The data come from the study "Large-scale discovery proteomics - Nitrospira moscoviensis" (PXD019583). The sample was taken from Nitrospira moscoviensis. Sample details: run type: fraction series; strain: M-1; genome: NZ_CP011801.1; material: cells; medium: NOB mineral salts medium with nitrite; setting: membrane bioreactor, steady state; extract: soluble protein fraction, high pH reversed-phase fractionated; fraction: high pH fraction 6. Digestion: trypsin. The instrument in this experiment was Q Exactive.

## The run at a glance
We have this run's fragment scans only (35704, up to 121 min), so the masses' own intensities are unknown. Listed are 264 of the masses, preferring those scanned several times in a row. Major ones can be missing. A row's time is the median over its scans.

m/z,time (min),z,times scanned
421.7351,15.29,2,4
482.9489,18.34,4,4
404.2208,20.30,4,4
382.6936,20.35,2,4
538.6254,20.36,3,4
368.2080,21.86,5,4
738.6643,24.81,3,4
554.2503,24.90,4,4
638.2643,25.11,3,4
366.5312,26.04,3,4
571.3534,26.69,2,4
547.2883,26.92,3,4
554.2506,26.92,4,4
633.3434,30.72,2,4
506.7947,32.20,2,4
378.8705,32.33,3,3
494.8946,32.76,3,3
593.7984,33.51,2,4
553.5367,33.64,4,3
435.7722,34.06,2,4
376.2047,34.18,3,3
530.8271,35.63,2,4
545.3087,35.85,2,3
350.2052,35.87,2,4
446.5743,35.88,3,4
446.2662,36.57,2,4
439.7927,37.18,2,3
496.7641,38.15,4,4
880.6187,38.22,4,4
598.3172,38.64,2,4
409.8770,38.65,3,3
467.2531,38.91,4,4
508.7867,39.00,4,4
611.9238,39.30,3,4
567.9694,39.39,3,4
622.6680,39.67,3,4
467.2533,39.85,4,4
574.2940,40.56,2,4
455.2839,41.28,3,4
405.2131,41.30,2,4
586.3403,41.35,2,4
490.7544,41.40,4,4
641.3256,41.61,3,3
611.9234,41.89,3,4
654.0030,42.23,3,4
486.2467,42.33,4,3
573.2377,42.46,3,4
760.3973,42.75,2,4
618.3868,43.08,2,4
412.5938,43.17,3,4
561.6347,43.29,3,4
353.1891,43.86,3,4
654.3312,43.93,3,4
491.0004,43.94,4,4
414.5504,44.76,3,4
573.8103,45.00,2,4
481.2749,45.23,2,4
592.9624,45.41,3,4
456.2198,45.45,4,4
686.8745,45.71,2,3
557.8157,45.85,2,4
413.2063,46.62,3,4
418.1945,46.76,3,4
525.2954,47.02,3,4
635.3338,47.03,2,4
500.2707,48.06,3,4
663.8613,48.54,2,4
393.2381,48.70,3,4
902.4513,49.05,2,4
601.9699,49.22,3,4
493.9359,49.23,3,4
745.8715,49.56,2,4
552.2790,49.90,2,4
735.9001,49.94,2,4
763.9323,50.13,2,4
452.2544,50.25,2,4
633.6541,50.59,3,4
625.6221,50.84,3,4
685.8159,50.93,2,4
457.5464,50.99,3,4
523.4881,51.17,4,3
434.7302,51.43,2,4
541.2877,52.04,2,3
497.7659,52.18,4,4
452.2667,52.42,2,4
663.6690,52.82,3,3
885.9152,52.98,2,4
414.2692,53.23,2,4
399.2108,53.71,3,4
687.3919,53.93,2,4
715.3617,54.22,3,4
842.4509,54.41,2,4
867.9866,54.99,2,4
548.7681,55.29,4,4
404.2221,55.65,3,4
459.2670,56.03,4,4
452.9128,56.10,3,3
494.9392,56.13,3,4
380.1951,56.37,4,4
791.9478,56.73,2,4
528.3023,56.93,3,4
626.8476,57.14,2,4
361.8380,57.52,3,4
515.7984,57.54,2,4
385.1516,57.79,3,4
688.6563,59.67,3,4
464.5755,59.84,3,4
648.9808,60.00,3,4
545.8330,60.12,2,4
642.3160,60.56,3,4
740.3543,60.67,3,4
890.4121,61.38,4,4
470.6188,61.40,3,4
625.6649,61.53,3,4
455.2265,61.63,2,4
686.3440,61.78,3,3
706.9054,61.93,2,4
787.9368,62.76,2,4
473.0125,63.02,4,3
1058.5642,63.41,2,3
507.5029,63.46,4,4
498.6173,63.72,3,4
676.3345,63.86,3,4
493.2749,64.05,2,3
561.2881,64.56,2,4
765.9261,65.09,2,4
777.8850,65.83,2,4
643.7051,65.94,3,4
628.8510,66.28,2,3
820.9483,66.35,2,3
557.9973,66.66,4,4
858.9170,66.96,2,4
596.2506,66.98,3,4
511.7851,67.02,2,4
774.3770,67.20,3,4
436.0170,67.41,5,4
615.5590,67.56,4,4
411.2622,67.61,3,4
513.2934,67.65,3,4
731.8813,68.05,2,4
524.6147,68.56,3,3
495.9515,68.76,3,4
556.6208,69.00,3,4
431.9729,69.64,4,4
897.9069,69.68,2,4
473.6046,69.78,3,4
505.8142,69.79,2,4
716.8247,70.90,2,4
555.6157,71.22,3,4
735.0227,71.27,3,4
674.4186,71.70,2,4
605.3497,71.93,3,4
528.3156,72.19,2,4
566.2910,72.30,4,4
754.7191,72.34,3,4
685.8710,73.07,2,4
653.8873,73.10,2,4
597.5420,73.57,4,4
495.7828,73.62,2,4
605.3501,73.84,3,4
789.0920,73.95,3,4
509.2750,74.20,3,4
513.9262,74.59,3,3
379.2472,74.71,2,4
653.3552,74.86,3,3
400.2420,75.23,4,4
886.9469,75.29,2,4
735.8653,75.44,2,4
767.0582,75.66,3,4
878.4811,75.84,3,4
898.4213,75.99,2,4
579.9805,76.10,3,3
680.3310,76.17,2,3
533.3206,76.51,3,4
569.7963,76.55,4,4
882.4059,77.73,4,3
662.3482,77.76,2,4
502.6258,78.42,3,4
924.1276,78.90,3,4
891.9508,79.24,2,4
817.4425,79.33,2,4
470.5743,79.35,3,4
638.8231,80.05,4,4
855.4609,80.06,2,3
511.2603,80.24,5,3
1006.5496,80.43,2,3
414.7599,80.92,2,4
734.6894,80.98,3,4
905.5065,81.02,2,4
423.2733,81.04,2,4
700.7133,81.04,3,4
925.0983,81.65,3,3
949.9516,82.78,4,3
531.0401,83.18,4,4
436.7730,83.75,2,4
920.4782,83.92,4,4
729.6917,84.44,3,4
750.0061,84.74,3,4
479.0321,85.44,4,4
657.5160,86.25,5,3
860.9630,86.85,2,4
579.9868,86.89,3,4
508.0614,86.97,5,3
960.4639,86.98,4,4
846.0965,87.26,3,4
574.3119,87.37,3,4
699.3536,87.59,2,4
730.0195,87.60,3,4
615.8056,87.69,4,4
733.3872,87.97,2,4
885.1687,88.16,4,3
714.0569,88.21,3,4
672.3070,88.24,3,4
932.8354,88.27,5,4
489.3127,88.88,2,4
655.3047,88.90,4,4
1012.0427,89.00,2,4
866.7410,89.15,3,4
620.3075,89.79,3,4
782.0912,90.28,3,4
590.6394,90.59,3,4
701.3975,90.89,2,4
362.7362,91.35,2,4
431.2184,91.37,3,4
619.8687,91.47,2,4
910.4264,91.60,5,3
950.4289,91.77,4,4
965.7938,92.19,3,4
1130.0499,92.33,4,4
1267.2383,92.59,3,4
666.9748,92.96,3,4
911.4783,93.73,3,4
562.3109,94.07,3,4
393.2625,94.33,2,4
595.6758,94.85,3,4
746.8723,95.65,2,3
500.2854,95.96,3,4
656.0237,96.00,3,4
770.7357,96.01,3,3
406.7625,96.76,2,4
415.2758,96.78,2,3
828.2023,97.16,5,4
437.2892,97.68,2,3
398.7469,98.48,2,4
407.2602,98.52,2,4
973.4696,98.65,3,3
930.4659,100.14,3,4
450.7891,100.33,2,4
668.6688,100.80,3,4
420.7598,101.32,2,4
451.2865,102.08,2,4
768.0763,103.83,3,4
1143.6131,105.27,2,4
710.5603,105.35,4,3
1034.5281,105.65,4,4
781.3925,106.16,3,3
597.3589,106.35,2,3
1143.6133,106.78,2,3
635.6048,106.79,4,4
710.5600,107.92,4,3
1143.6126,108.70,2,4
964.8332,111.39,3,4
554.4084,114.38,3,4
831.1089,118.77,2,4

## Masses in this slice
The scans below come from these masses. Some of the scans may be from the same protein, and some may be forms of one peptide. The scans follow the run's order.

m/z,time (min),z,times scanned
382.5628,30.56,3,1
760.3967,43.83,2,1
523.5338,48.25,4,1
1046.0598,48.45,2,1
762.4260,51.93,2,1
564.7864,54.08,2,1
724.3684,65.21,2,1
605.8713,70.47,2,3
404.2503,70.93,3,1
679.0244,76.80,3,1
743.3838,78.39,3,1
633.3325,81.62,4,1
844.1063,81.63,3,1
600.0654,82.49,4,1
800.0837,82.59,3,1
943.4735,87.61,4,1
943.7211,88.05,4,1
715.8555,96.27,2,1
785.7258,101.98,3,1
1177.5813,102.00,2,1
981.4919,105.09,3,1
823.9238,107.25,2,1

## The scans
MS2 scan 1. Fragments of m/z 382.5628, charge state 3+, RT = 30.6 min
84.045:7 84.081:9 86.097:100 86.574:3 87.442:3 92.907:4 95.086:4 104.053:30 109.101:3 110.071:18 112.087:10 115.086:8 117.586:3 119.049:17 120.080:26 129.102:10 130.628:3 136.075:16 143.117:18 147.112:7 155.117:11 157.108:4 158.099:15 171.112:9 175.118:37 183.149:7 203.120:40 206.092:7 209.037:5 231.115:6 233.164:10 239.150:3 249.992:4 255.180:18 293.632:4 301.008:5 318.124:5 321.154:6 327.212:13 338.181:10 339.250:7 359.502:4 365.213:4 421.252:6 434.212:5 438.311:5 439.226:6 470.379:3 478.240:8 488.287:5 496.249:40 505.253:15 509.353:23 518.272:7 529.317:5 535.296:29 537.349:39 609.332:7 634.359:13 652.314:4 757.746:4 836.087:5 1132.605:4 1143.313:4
Peak labels:
* 175.118 = y1
* 338.181 = y2
* 439.226 = y3
* 496.249 = y4
* 609.332 = y5
* 488.287 = y8^2
* 171.112 = b2
* 327.212 = b3
* 537.349 = b5
* 157.108 = y1-18
* 321.154 = y2-17
* 478.240 = y4-18
* 143.117 = a2
* 509.353 = a5
* 86.097 = immonium L/I
* 112.087 = immonium R-17
* 136.075 = immonium Y
Peptide: AVRPILGTYR
Probability correct: 99%
Protein: Lipoprotein (NITMOv2_1949, A0A0K2GBM4)

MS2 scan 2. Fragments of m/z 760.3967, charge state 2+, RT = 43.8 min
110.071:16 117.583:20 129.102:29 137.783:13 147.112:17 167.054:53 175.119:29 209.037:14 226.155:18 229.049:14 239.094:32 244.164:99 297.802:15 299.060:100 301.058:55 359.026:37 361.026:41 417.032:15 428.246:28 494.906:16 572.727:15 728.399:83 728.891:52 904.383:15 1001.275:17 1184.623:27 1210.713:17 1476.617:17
Peak labels: none made
Peptide: no reliable match

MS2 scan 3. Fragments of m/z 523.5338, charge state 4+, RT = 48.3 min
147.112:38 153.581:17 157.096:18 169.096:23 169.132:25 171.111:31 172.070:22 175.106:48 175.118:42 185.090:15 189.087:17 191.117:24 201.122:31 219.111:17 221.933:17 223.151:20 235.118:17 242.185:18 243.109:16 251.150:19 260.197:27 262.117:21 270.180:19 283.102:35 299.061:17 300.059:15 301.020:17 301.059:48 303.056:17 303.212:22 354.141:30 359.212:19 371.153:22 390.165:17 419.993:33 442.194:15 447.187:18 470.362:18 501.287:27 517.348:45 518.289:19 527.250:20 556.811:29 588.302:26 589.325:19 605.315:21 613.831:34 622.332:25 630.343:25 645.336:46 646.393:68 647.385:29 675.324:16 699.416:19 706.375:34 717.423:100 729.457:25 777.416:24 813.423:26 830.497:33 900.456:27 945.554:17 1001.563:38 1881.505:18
Peak labels:
* 147.112 = y1
* 303.212 = y2
* 517.348 = y4
* 646.393 = y5
* 717.423 = y6
* 359.212 = y6^2
* 830.497 = y7
* 1001.563 = y9
* 501.287 = y9^2
* 622.332 = y11^2
* 242.185 = b2
* 630.343 = b6
* 699.416 = y6-18
* 556.811 = y10-17^2
* 613.831 = y11-17^2
Peptide: LKTDTAAFNQGNLAETLRK
Probability correct: 99%
Protein: Uncharacterized protein (NITMOv2_3174, A0A0K2GF39)

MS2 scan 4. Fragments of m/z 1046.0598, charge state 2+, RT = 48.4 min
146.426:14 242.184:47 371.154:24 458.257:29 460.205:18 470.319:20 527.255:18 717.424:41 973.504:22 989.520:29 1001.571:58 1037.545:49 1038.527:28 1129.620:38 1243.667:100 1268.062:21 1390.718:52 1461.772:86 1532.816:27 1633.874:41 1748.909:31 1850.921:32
Same neutral mass as scan 3, in a different charge state and at about the same time. The peaks in common include that scan's b2, y6 and y9.
Peak labels:
* 717.424 = y6
* 1001.571 = y9
* 1129.620 = y10
* 1243.667 = y11
* 1390.718 = y12
* 1461.772 = y13
* 1532.816 = y14
* 1633.874 = y15
* 1748.909 = y16
* 989.520 = y18^2
* 242.184 = b2
* 458.257 = b4
* 1037.545 = precursor-17^2
Peptide: LKTDTAAFNQGNLAETLRK
Probability correct: 99%
Protein: Uncharacterized protein (NITMOv2_3174, A0A0K2GF39)

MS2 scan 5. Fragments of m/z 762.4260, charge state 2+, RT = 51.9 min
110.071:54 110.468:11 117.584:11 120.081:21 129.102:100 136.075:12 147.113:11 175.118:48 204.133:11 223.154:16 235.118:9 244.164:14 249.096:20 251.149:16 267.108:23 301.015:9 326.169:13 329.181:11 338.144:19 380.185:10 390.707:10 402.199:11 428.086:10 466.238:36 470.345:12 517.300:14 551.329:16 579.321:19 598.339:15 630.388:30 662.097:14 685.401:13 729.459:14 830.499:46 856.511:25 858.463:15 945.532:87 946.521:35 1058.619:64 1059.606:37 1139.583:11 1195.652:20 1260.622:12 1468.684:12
Peak labels:
* 175.118 = y1
* 517.300 = y5
* 630.388 = y6
* 729.459 = y7
* 830.499 = y8
* 945.532 = y9
* 1058.619 = y10
* 1195.652 = y11
* 598.339 = y11^2
* 329.181 = b3
* 466.238 = b4
* 579.321 = b5
* 551.329 = a5
* 223.154 = int HL-28
* 249.096 = int EH-18
* 251.149 = int HL
* 267.108 = int EH
* 338.144 = int AEH
* 110.071 = immonium H
Peptide: KAEHLDTVLSALAR
Probability correct: 99%
Protein: Pyrophosphate--fructose 6-phosphate 1-phosphotransferase (pfp, A0A0K2GGX4)

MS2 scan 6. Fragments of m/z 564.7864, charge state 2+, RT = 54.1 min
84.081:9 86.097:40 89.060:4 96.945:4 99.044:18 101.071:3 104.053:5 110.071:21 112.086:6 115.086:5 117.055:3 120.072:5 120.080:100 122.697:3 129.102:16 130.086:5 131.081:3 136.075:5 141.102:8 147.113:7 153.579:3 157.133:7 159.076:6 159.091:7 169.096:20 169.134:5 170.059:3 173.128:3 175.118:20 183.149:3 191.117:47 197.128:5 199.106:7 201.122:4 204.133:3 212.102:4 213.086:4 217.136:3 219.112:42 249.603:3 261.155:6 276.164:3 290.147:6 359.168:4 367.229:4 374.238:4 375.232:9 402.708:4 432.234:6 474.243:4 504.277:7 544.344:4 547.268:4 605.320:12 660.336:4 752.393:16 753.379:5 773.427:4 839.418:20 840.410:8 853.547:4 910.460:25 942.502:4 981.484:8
Peak labels:
* 175.118 = y1
* 375.232 = y3
* 504.277 = y4
* 605.320 = y5
* 752.393 = y6
* 839.418 = y7
* 910.460 = y8
* 981.484 = y9
* 219.112 = b2
* 290.147 = b3
* 359.168 = b4-18
* 191.117 = a2
* 131.081 = int AS-28
* 159.076 = int AS
* 173.128 = int SL-28
* 201.122 = int SL
* 86.097 = immonium L/I
* 112.086 = immonium R-17
* 120.080 = immonium F
Peptide: FAASFTESLR
Probability correct: 99%
Protein: PqiB family protein (NITMOv2_4701, A0A0K2GJE9)

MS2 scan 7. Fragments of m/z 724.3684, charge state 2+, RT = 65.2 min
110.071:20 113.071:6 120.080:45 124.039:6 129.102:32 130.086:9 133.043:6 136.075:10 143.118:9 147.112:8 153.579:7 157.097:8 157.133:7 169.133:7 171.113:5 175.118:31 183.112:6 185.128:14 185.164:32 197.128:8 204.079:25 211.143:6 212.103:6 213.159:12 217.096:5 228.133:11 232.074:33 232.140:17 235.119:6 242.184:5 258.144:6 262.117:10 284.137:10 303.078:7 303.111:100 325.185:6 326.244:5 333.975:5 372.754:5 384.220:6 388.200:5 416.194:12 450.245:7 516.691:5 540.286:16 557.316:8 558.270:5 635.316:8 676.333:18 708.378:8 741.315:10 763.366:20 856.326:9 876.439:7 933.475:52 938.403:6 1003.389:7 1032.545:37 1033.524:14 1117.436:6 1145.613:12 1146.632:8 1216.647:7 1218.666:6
Peak labels:
* 175.118 = y1
* 450.245 = y3
* 676.333 = y5
* 763.366 = y6
* 876.439 = y7
* 933.475 = y8
* 1032.545 = y9
* 1145.613 = y10
* 1216.647 = y11
* 232.074 = b2
* 303.111 = b3
* 416.194 = b4
* 133.043 = a1
* 204.079 = a2
* 388.200 = a4
* 129.102 = int VG-28
* 143.118 = int GL-28
* 157.097 = int VG
* 157.133 = int AL-28
* 171.113 = int GL
* 185.128 = int AL
* 185.164 = int LV-28
* 213.159 = int LV
* 258.144 = int GLS
* 120.080 = immonium F
Peptide: C(+57.02)AALVGLSPEQFR
Probability correct: 99%
Protein: Pyrophosphate--fructose 6-phosphate 1-phosphotransferase (pfp, A0A0K2GGX4)

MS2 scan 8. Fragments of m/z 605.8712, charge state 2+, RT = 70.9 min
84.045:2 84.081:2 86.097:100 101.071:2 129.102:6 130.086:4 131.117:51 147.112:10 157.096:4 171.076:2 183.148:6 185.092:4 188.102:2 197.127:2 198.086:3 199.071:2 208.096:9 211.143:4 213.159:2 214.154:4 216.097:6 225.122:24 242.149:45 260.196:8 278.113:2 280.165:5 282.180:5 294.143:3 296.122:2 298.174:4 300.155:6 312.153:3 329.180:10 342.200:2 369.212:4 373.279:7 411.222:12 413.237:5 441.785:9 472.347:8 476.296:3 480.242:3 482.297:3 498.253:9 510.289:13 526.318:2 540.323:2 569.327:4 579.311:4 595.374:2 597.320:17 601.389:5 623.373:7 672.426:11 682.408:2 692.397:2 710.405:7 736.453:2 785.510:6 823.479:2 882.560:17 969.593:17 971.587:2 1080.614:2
Peak labels:
* 147.112 = y1
* 260.196 = y2
* 373.279 = y3
* 472.347 = y4
* 601.389 = y5
* 672.426 = y6
* 785.510 = y7
* 882.560 = y8
* 441.785 = y8^2
* 969.593 = y9
* 242.149 = b2
* 329.180 = b3
* 129.102 = y1-18
* 130.086 = y1-17
* 476.296 = y9-18^2
* 540.323 = y10-18^2
* 225.122 = b2-17
* 312.153 = b3-17
* 214.154 = a2
* 157.096 = int SP-28
* 183.148 = int PL-28
* 185.092 = int SP
* 188.102 = int QS-28
* 198.086 = int QS-18
* 211.143 = int PL
* 213.159 = int VI
* 216.097 = int QS
* 280.165 = int SPL-18
* 282.180 = int PLA
* 298.174 = int SPL
* 300.155 = int AEV
* 342.200 = int EVI
* 369.212 = int SPLA
* 411.222 = int PLAE
* 413.237 = int LAEV
* 510.289 = int PLAEV
* 623.373 = int PLAEVI
* 84.045 = immonium E-18
* 84.081 = immonium K-17
* 86.097 = immonium L/I
* 101.071 = immonium Q
Peptide: LQSPLAEVILK
Probability correct: 99%
Protein: Uncharacterized protein (NITMOv2_3174, A0A0K2GF39)

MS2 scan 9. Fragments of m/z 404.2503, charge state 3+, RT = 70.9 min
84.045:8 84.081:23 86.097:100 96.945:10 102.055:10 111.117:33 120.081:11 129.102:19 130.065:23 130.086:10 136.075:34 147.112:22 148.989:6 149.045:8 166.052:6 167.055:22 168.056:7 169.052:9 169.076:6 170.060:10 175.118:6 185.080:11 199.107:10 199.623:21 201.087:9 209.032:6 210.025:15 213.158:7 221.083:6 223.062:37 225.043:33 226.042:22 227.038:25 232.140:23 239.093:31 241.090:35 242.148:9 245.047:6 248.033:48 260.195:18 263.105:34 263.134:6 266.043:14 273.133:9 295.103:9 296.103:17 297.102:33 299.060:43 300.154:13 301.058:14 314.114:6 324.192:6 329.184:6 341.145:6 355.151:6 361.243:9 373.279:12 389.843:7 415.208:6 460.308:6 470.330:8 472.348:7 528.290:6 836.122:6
Same neutral mass as scan 8, in a different charge state and at about the same time. Recurring here: that scan's b2, b3, y1, y2, y3 and y4.
Peak labels:
* 147.112 = y1
* 260.195 = y2
* 373.279 = y3
* 472.348 = y4
* 242.148 = b2
* 329.184 = b3
* 129.102 = y1-18
* 130.086 = y1-17
* 84.045 = immonium E-18
* 84.081 = immonium K-17
* 86.097 = immonium L/I
* 102.055 = immonium E
Peptide: LQSPLAEVILK
Probability correct: 99%
Protein: Uncharacterized protein (NITMOv2_3174, A0A0K2GF39)

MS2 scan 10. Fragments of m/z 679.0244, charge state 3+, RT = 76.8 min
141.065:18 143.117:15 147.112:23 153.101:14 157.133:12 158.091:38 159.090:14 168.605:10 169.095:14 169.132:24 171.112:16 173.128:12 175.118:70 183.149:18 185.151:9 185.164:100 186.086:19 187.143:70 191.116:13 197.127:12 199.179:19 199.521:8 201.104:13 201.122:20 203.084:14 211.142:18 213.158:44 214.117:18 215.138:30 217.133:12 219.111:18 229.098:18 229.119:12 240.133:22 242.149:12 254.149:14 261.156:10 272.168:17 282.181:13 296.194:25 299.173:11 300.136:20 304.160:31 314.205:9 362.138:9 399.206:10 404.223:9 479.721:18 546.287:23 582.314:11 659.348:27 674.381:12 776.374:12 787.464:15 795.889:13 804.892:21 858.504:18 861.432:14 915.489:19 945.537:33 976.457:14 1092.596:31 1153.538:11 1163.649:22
Peak labels:
* 175.118 = y1
* 304.160 = y2
* 546.287 = y4
* 674.381 = y5
* 787.464 = y6
* 858.504 = y7
* 945.537 = y8
* 1092.596 = y9
* 1163.649 = y10
* 582.314 = y10^2
* 776.374 = y14^2
* 804.892 = y15^2
* 861.432 = y16^2
* 213.158 = b2
* 314.205 = b3
* 158.091 = y1-17
* 795.889 = y15-18^2
* 296.194 = b3-18
* 185.164 = a2
* 143.117 = int IG-28
* 171.112 = int IG
* 173.128 = int VT-28
* 187.143 = int TI-28
* 191.116 = int AF-28
* 197.127 = int TI-18
* 201.122 = int VT
* 215.138 = int TI
* 219.111 = int AF
Peptide: LVTIGGDDTAFSALKLEER
Probability correct: 99%
Protein: Pyrophosphate--fructose 6-phosphate 1-phosphotransferase (pfp, A0A0K2GGX4)

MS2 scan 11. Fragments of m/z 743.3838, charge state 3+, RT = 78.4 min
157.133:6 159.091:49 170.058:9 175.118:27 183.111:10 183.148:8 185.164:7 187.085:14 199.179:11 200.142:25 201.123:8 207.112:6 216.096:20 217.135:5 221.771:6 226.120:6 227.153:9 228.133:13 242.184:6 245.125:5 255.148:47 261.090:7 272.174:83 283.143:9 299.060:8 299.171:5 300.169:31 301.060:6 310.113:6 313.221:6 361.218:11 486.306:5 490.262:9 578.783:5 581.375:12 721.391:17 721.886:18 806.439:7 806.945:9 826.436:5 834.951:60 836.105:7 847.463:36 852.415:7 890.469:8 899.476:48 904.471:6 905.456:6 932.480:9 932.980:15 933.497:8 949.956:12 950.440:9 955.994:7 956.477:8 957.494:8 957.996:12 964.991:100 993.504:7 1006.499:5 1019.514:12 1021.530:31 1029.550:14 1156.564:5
Peak labels:
* 175.118 = y1
* 361.218 = y3
* 490.262 = y4
* 1029.550 = y9
* 721.391 = y13^2
* 806.439 = y15^2
* 834.951 = y16^2
* 899.476 = y17^2
* 964.991 = y18^2
* 1021.530 = y19^2
* 300.169 = b2
* 245.125 = y2-17
* 826.436 = y16-17^2
* 890.469 = y17-18^2
* 955.994 = y18-18^2
* 956.477 = y18-17^2
* 272.174 = a2
* 183.111 = int LS-18
* 201.123 = int LS
* 228.133 = int GGI
* 261.090 = int ME
* 299.171 = int IGQ
* 159.091 = immonium W
* 721.886 = y13^2 M+1
* 806.945 = y15^2 M+1
Peptide: WLMEGGIGQARPLSIEEVSR
Probability correct: 99%
Protein: Pyrophosphate--fructose 6-phosphate 1-phosphotransferase (pfp, A0A0K2GGX4)

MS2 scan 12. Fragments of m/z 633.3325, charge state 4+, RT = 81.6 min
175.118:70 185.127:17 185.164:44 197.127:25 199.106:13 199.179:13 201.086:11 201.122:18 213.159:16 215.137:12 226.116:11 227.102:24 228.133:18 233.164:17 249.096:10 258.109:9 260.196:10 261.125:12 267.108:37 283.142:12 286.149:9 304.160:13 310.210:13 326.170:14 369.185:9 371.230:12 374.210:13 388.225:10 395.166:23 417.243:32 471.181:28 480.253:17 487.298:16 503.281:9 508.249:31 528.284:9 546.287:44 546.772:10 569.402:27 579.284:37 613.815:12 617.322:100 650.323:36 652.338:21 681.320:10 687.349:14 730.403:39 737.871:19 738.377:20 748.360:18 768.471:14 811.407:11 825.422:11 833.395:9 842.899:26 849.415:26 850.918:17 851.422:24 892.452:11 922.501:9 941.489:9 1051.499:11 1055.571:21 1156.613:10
Peak labels:
* 175.118 = y1
* 304.160 = y2
* 417.243 = y3
* 546.287 = y4
* 617.322 = y5
* 730.403 = y6
* 1055.571 = y9
* 528.284 = y9^2
* 1156.613 = y10
* 652.338 = y11^2
* 267.108 = b2
* 395.166 = b4
* 508.249 = b5
* 579.284 = b6
* 650.323 = b7
* 613.815 = b13^2
* 687.349 = b14^2
* 737.871 = b15^2
* 850.918 = b17^2
* 286.149 = y2-18
* 941.489 = y8-17
* 249.096 = b2-18
* 480.253 = a5
* 185.127 = int AI
* 185.164 = int VL-28
* 199.106 = int PT
* 201.086 = int AE
* 213.159 = int VL
* 227.102 = int PE
* 258.109 = int EGA
* 326.170 = int PEV
* 738.377 = b15^2 M+1
* 851.422 = b17^2 M+1
Peptide: HEGAIAAPTAGLHFTPEVLAELER selected as M+1
Probability correct: 99%
Protein: S-adenosylmethionine:tRNA ribosyltransferase-isomerase (queA, A0A0K2G8N3)

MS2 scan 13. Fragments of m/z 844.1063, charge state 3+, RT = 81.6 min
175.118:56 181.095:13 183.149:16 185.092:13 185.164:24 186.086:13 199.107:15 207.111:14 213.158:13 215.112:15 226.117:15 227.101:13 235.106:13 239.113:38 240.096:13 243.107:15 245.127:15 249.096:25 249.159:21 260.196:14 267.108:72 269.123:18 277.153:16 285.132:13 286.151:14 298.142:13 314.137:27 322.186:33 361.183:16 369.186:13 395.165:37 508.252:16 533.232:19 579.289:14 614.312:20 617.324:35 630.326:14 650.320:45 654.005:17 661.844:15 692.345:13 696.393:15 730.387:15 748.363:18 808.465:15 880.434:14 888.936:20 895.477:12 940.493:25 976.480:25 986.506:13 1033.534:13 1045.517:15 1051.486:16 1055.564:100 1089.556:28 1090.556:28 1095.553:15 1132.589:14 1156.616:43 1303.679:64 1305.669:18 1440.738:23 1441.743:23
Peak labels:
* 175.118 = y1
* 617.324 = y5
* 1055.564 = y9
* 1156.616 = y10
* 1303.679 = y11
* 1440.738 = y12
* 940.493 = y17^2
* 267.108 = b2
* 395.165 = b4
* 508.252 = b5
* 579.289 = b6
* 650.320 = b7
* 976.480 = b11
* 1089.556 = b12
* 286.151 = y2-18
* 249.096 = b2-18
* 239.113 = a2
* 181.095 = int PT-18
* 185.164 = int VL-28
* 199.107 = int PT
* 213.158 = int VL
* 227.101 = int PE
* 285.132 = int HF
* 1090.556 = b12 M+1
* 1441.743 = y12 M+1
Peptide: HEGAIAAPTAGLHFTPEVLAELER selected as M+1
Probability correct: 99%
Protein: S-adenosylmethionine:tRNA ribosyltransferase-isomerase (queA, A0A0K2G8N3)

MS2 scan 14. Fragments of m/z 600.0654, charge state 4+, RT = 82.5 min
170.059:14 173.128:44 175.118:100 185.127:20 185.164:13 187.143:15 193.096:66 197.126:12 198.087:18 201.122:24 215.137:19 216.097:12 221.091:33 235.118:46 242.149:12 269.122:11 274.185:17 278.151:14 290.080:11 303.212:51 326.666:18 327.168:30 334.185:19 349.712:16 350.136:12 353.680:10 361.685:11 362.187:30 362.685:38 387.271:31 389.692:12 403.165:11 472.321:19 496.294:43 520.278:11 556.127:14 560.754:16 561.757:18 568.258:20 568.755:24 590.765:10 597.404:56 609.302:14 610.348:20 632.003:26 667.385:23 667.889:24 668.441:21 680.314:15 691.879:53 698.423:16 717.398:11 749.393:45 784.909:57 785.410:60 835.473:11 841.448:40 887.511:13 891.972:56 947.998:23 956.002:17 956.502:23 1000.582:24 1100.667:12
Peak labels:
* 175.118 = y1
* 472.321 = y4
* 698.423 = y6
* 349.712 = y6^2
* 835.473 = y7
* 496.294 = y8^2
* 610.348 = y10^2
* 691.879 = y11^2
* 749.393 = y12^2
* 784.909 = y13^2
* 841.448 = y14^2
* 891.972 = y15^2
* 956.002 = y16^2
* 269.122 = b3-18
* 350.136 = int ADY
* 785.410 = y13^2 M+1
* 956.502 = y16^2 M+1
Peptide: ASQSLQTLADYLDRHPEALIR
Probability correct: 99%
Protein: PqiB family protein (NITMOv2_4701, A0A0K2GJE9)

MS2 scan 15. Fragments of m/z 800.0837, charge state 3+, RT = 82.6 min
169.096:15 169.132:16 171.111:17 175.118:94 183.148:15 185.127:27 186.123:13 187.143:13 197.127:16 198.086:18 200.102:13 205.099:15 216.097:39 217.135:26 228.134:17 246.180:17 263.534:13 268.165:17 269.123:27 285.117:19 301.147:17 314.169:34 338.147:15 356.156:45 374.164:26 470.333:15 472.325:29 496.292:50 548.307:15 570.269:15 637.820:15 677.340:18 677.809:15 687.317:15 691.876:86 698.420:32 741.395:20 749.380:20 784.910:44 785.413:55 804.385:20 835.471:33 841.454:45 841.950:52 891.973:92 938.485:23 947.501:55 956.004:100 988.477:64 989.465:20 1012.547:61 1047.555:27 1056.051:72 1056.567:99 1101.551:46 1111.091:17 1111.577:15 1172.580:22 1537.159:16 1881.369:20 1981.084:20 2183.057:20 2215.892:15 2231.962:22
Peak labels:
* 175.118 = y1
* 472.325 = y4
* 698.420 = y6
* 835.471 = y7
* 496.292 = y8^2
* 691.876 = y11^2
* 749.380 = y12^2
* 784.910 = y13^2
* 841.454 = y14^2
* 891.973 = y15^2
* 956.004 = y16^2
* 1012.547 = y17^2
* 1056.051 = y18^2
* 374.164 = b4
* 947.501 = y16-17^2
* 1047.555 = y18-17^2
* 1111.091 = y19-18^2
* 1111.577 = y19-17^2
* 269.123 = b3-18
* 356.156 = b4-18
* 185.127 = int LA
* 198.086 = int SQ-18
* 216.097 = int SQ
* 314.169 = int EAL
* 785.413 = y13^2 M+1
* 841.950 = y14^2 M+1
Peptide: ASQSLQTLADYLDRHPEALIR selected as M+1
Probability correct: 99%
Protein: PqiB family protein (NITMOv2_4701, A0A0K2GJE9)

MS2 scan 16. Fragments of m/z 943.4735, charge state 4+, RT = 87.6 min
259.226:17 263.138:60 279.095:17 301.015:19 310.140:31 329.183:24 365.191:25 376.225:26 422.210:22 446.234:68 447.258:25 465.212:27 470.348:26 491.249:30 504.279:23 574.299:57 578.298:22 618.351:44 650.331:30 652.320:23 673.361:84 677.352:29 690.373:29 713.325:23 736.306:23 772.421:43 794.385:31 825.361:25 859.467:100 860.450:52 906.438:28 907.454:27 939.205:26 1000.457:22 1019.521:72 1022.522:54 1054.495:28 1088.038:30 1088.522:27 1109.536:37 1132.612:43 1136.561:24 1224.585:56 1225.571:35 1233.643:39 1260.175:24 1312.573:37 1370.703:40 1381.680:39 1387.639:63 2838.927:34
Peak labels:
* 690.373 = y6
* 906.438 = y8
* 1019.521 = y9
* 1132.612 = y10
* 1233.643 = y11
* 1370.703 = y12
* 365.191 = b4
* 422.210 = b5
* 1381.680 = b13
* 1088.038 = b20^2
* 1136.561 = b21^2
* 677.352 = y12-17^2
* 1022.522 = b19-17^2
* 939.205 = precursor-17^4
* 329.183 = int TLN
Peptide: AVGHGVTLHYFAQHQAETLNPEHTILESLEEATK
Probability correct: 90%
Protein: Putative ABC-type transport system, ATPase component (NITMOv2_4056, A0A0K2GHL6)

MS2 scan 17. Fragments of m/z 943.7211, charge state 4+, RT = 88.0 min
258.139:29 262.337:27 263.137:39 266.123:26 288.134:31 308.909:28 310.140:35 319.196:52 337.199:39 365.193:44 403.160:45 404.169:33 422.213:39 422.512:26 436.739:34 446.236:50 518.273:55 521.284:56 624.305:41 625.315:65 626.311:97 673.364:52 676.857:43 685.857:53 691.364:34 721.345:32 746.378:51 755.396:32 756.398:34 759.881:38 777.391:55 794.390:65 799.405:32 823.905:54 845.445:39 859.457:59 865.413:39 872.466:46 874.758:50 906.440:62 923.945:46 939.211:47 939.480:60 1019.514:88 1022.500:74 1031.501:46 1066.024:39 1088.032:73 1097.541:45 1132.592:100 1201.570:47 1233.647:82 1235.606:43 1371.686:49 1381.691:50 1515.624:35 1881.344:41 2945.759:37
Peak labels:
* 319.196 = y3
* 777.391 = y7
* 906.440 = y8
* 1019.514 = y9
* 1132.592 = y10
* 1233.647 = y11
* 685.857 = y12^2
* 365.193 = b4
* 422.213 = b5
* 521.284 = b6
* 872.466 = b9
* 436.739 = b9^2
* 518.273 = b10^2
* 1381.691 = b13
* 691.364 = b13^2
* 759.881 = b14^2
* 823.905 = b15^2
* 923.945 = b17^2
* 1088.032 = b20^2
* 676.857 = y12-18^2
* 1235.606 = b12-18
* 1022.500 = b19-17^2
* 939.211 = precursor-17^4
* 266.123 = int QH
Peptide: AVGHGVTLHYFAQHQAETLNPEHTILESLEEATK selected as M+1
Probability correct: 98%
Protein: Putative ABC-type transport system, ATPase component (NITMOv2_4056, A0A0K2GHL6)

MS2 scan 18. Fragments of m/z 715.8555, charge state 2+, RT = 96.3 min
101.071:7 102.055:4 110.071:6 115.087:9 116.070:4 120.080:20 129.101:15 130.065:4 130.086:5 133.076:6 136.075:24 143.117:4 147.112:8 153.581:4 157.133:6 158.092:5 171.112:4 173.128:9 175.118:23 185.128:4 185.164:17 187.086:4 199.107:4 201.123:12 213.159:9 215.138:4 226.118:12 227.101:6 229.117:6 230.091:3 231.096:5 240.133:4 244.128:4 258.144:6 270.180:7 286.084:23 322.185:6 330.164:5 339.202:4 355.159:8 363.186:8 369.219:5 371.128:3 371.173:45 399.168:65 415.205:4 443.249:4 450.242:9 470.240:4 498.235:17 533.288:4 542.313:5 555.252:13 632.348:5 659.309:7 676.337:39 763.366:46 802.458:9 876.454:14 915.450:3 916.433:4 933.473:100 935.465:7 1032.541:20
Relative to scan 7, the neutral mass is about 17.03 Da lighter. The peaks in common include that scan's y1, y3, y5, y6, y7, y8 and y9. Shifted by that mass: scan 7's b3 to 286.084, b4 to 399.168.
Peak labels:
* 175.118 = y1
* 322.185 = y2
* 450.242 = y3
* 676.337 = y5
* 763.366 = y6
* 876.454 = y7
* 933.473 = y8
* 1032.541 = y9
* 286.084 = b3
* 399.168 = b4
* 498.235 = b5
* 555.252 = b6
* 158.092 = y1-17
* 659.309 = y5-17
* 371.173 = a4
* 470.240 = a5
* 143.117 = int GL-28
* 157.133 = int AL-28
* 171.112 = int GL
* 173.128 = int LS-28
* 185.128 = int AL
* 185.164 = int LV-28
* 199.107 = int PE-28
* 201.123 = int LS
* 213.159 = int LV
* 227.101 = int PE
* 240.133 = int GLS-18
* 258.144 = int GLS
* 270.180 = int LVG
* 355.159 = int PEQ
* 101.071 = immonium Q
* 102.055 = immonium E
* 120.080 = immonium F
Peptide: C(+39.99)AALVGLSPEQFR
Probability correct: 70%
Protein: Pyrophosphate--fructose 6-phosphate 1-phosphotransferase (pfp, A0A0K2GGX4), if the peptide is right

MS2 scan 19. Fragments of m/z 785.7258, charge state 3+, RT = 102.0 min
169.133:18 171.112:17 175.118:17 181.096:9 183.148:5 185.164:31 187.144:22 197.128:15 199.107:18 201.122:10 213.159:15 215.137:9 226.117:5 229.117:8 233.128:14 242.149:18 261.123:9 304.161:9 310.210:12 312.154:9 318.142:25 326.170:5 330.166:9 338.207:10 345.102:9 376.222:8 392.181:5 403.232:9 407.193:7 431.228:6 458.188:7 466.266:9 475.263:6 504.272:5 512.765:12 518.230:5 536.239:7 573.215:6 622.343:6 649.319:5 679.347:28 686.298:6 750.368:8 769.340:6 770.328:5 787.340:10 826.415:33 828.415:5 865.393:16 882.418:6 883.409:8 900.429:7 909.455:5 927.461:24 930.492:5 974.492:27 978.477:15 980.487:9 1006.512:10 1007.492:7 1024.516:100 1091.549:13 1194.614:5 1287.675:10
Peak labels:
* 175.118 = y1
* 475.263 = y4
* 679.347 = y6
* 826.415 = y7
* 927.461 = y8
* 1024.516 = y9
* 512.765 = y9^2
* 1194.614 = y11
* 215.137 = b2
* 330.166 = b3
* 787.340 = b7
* 900.429 = b8
* 909.455 = y8-18
* 1006.512 = y9-18
* 1007.492 = y9-17
* 197.128 = b2-18
* 312.154 = b3-18
* 769.340 = b7-18
* 770.328 = b7-17
* 882.418 = b8-18
* 883.409 = b8-17
* 187.144 = a2
* 171.112 = int GI
* 181.096 = int PT-18
* 199.107 = int PT
* 201.122 = int ID-28
* 229.117 = int ID
* 233.128 = int PY-28
* 261.123 = int PY
* 318.142 = int PYG
* 326.170 = int DLP
* 345.102 = int DND
* 431.228 = int LPYG
* 458.188 = int IDND
Peptide: TIDNDLDLPYGIPTFGFQTAR selected as M+1
Probability correct: 99%
Protein: Pyrophosphate--fructose 6-phosphate 1-phosphotransferase (pfp, A0A0K2GGX4)

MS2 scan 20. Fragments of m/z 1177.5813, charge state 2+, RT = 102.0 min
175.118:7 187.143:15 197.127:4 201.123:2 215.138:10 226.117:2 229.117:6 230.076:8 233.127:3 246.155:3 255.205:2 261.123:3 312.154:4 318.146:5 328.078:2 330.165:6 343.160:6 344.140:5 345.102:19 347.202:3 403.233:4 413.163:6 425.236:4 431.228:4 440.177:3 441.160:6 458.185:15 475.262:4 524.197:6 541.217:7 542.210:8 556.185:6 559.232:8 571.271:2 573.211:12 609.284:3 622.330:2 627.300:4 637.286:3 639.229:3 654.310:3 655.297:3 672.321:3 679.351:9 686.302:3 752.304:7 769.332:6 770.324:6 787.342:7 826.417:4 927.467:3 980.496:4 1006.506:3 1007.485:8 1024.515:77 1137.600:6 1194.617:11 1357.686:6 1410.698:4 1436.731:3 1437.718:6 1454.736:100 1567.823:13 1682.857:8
Peak labels:
* 175.118 = y1
* 246.155 = y2
* 347.202 = y3
* 475.262 = y4
* 622.330 = y5
* 679.351 = y6
* 826.417 = y7
* 927.467 = y8
* 1024.515 = y9
* 1137.600 = y10
* 1194.617 = y11
* 1357.686 = y12
* 1454.736 = y13
* 1567.823 = y14
* 1682.857 = y15
* 215.138 = b2
* 330.165 = b3
* 559.232 = b5
* 672.321 = b6
* 787.342 = b7
* 1006.506 = y9-18
* 1007.485 = y9-17
* 1436.731 = y13-18
* 1437.718 = y13-17
* 197.127 = b2-18
* 312.154 = b3-18
* 541.217 = b5-18
* 542.210 = b5-17
* 654.310 = b6-18
* 655.297 = b6-17
* 769.332 = b7-18
* 770.324 = b7-17
* 187.143 = a2
* 201.123 = int ID-28
* 229.117 = int ID
* 230.076 = int DN
* 233.127 = int PY-28
* 261.123 = int PY
* 318.146 = int PYG
* 343.160 = int IDN
* 345.102 = int DND
* 431.228 = int LPYG
* 458.185 = int IDND
Peptide: TIDNDLDLPYGIPTFGFQTAR
Probability correct: 99%
Protein: Pyrophosphate--fructose 6-phosphate 1-phosphotransferase (pfp, A0A0K2GGX4)

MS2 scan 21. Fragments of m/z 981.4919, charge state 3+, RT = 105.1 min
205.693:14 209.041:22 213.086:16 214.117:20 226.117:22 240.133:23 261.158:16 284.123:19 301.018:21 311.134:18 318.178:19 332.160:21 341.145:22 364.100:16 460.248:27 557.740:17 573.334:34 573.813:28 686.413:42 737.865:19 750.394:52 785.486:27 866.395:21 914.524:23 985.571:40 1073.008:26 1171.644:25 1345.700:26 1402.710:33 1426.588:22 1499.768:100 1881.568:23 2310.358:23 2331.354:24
Peak labels:
* 460.248 = y4
* 573.334 = y5
* 686.413 = y6
* 785.486 = y7
* 914.524 = y8
* 985.571 = y9
* 1171.644 = y10
* 1345.700 = y12
* 1402.710 = y13
* 1499.768 = y14
* 750.394 = y14^2
* 866.395 = b8-18
* 226.117 = int PQ
* 284.123 = int EGP
Peptide: EEGPQTLETLC(+57.02)ALPGSSWAEVLLAVDR selected as M+1
Probability correct: 90%
Protein: DprA winged helix domain-containing protein (NITMOv2_1277, A0A0K2G9T7)

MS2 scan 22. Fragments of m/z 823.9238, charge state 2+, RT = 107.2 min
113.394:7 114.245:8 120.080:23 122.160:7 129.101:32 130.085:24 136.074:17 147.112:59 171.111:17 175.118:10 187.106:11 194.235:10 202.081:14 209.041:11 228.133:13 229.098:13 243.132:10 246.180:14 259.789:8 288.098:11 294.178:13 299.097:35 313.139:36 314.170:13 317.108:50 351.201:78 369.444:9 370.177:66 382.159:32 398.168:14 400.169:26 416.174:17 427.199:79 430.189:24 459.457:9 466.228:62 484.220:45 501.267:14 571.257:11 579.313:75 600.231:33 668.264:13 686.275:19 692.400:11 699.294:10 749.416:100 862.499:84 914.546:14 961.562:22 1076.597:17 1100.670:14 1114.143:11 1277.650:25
Peak labels:
* 147.112 = y1
* 294.178 = y2
* 351.201 = y3
* 466.228 = y4
* 579.313 = y5
* 692.400 = y6
* 749.416 = y7
* 862.499 = y8
* 961.562 = y9
* 1076.597 = y10
* 1277.650 = y13
* 370.177 = b3
* 427.199 = b4
* 484.220 = b5
* 571.257 = b6
* 686.275 = b7
* 129.101 = y1-18
* 130.085 = y1-17
* 668.264 = b7-18
* 229.098 = a2
* 171.111 = int LG
* 202.081 = int GGS
* 228.133 = int LGG
* 317.108 = int GGSD
* 120.080 = immonium F
Peptide: C(+39.99)ILGGSDVLGIIDGFK
Probability correct: 70%
Protein: Pyrophosphate--fructose 6-phosphate 1-phosphotransferase (pfp, A0A0K2GGX4), if the peptide is right

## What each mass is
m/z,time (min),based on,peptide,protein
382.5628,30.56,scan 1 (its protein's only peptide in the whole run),AVRPILGTYR,Lipoprotein (A0A0K2GBM4) (rests on one peptide)
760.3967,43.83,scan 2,not assigned,-
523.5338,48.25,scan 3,LKTDTAAFNQGNLAETLRK,Uncharacterized protein (A0A0K2GF39)
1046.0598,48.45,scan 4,LKTDTAAFNQGNLAETLRK,Uncharacterized protein (A0A0K2GF39)
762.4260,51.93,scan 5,KAEHLDTVLSALAR,pfp
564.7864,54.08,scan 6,FAASFTESLR,PqiB family protein (A0A0K2GJE9)
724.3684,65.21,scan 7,C(+57.02)AALVGLSPEQFR,pfp
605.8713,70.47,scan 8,LQSPLAEVILK,Uncharacterized protein (A0A0K2GF39)
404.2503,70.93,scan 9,LQSPLAEVILK,Uncharacterized protein (A0A0K2GF39)
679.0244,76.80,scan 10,LVTIGGDDTAFSALKLEER,pfp
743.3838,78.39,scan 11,WLMEGGIGQARPLSIEEVSR,pfp
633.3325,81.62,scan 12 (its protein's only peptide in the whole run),HEGAIAAPTAGLHFTPEVLAELER selected as M+1,queA (rests on one peptide)
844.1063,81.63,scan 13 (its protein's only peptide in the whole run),HEGAIAAPTAGLHFTPEVLAELER selected as M+1,queA (rests on one peptide)
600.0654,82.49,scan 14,ASQSLQTLADYLDRHPEALIR,PqiB family protein (A0A0K2GJE9)
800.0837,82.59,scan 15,ASQSLQTLADYLDRHPEALIR selected as M+1,PqiB family protein (A0A0K2GJE9)
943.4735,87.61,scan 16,AVGHGVTLHYFAQHQAETLNPEHTILESLEEATK,"Putative ABC-type transport system, ATPase component (A0A0K2GHL6)"
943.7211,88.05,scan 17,AVGHGVTLHYFAQHQAETLNPEHTILESLEEATK selected as M+1,"Putative ABC-type transport system, ATPase component (A0A0K2GHL6)"
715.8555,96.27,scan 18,C(+39.99)AALVGLSPEQFR (uncertain),"pfp, if the peptide is right"
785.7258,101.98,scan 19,TIDNDLDLPYGIPTFGFQTAR selected as M+1,pfp
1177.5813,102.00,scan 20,TIDNDLDLPYGIPTFGFQTAR,pfp
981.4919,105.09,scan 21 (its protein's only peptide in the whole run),EEGPQTLETLC(+57.02)ALPGSSWAEVLLAVDR selected as M+1,DprA winged helix domain-containing protein (A0A0K2G9T7) (rests on one peptide)
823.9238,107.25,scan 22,C(+39.99)ILGGSDVLGIIDGFK (uncertain),"pfp, if the peptide is right"

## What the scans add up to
- Scans 3, 4, 8 and 9: 2 peptides of Uncharacterized protein (NITMOv2_3174, A0A0K2GF39). These scans cover residues 40-58 and 76-86 of its 89 residues.
- Scans 5, 7, 10, 11, 19 and 20: 5 peptides of Pyrophosphate--fructose 6-phosphate 1-phosphotransferase (pfp, A0A0K2GGX4). These scans cover residues 47-66, 85-98, 104-122, 135-155 and 396-408 of its 416 residues. Scans 18 and 22 may belong here too.
- Scans 6, 14 and 15: 2 peptides of PqiB family protein (NITMOv2_4701, A0A0K2GJE9). These scans cover residues 299-308 and 521-541 of its 548 residues.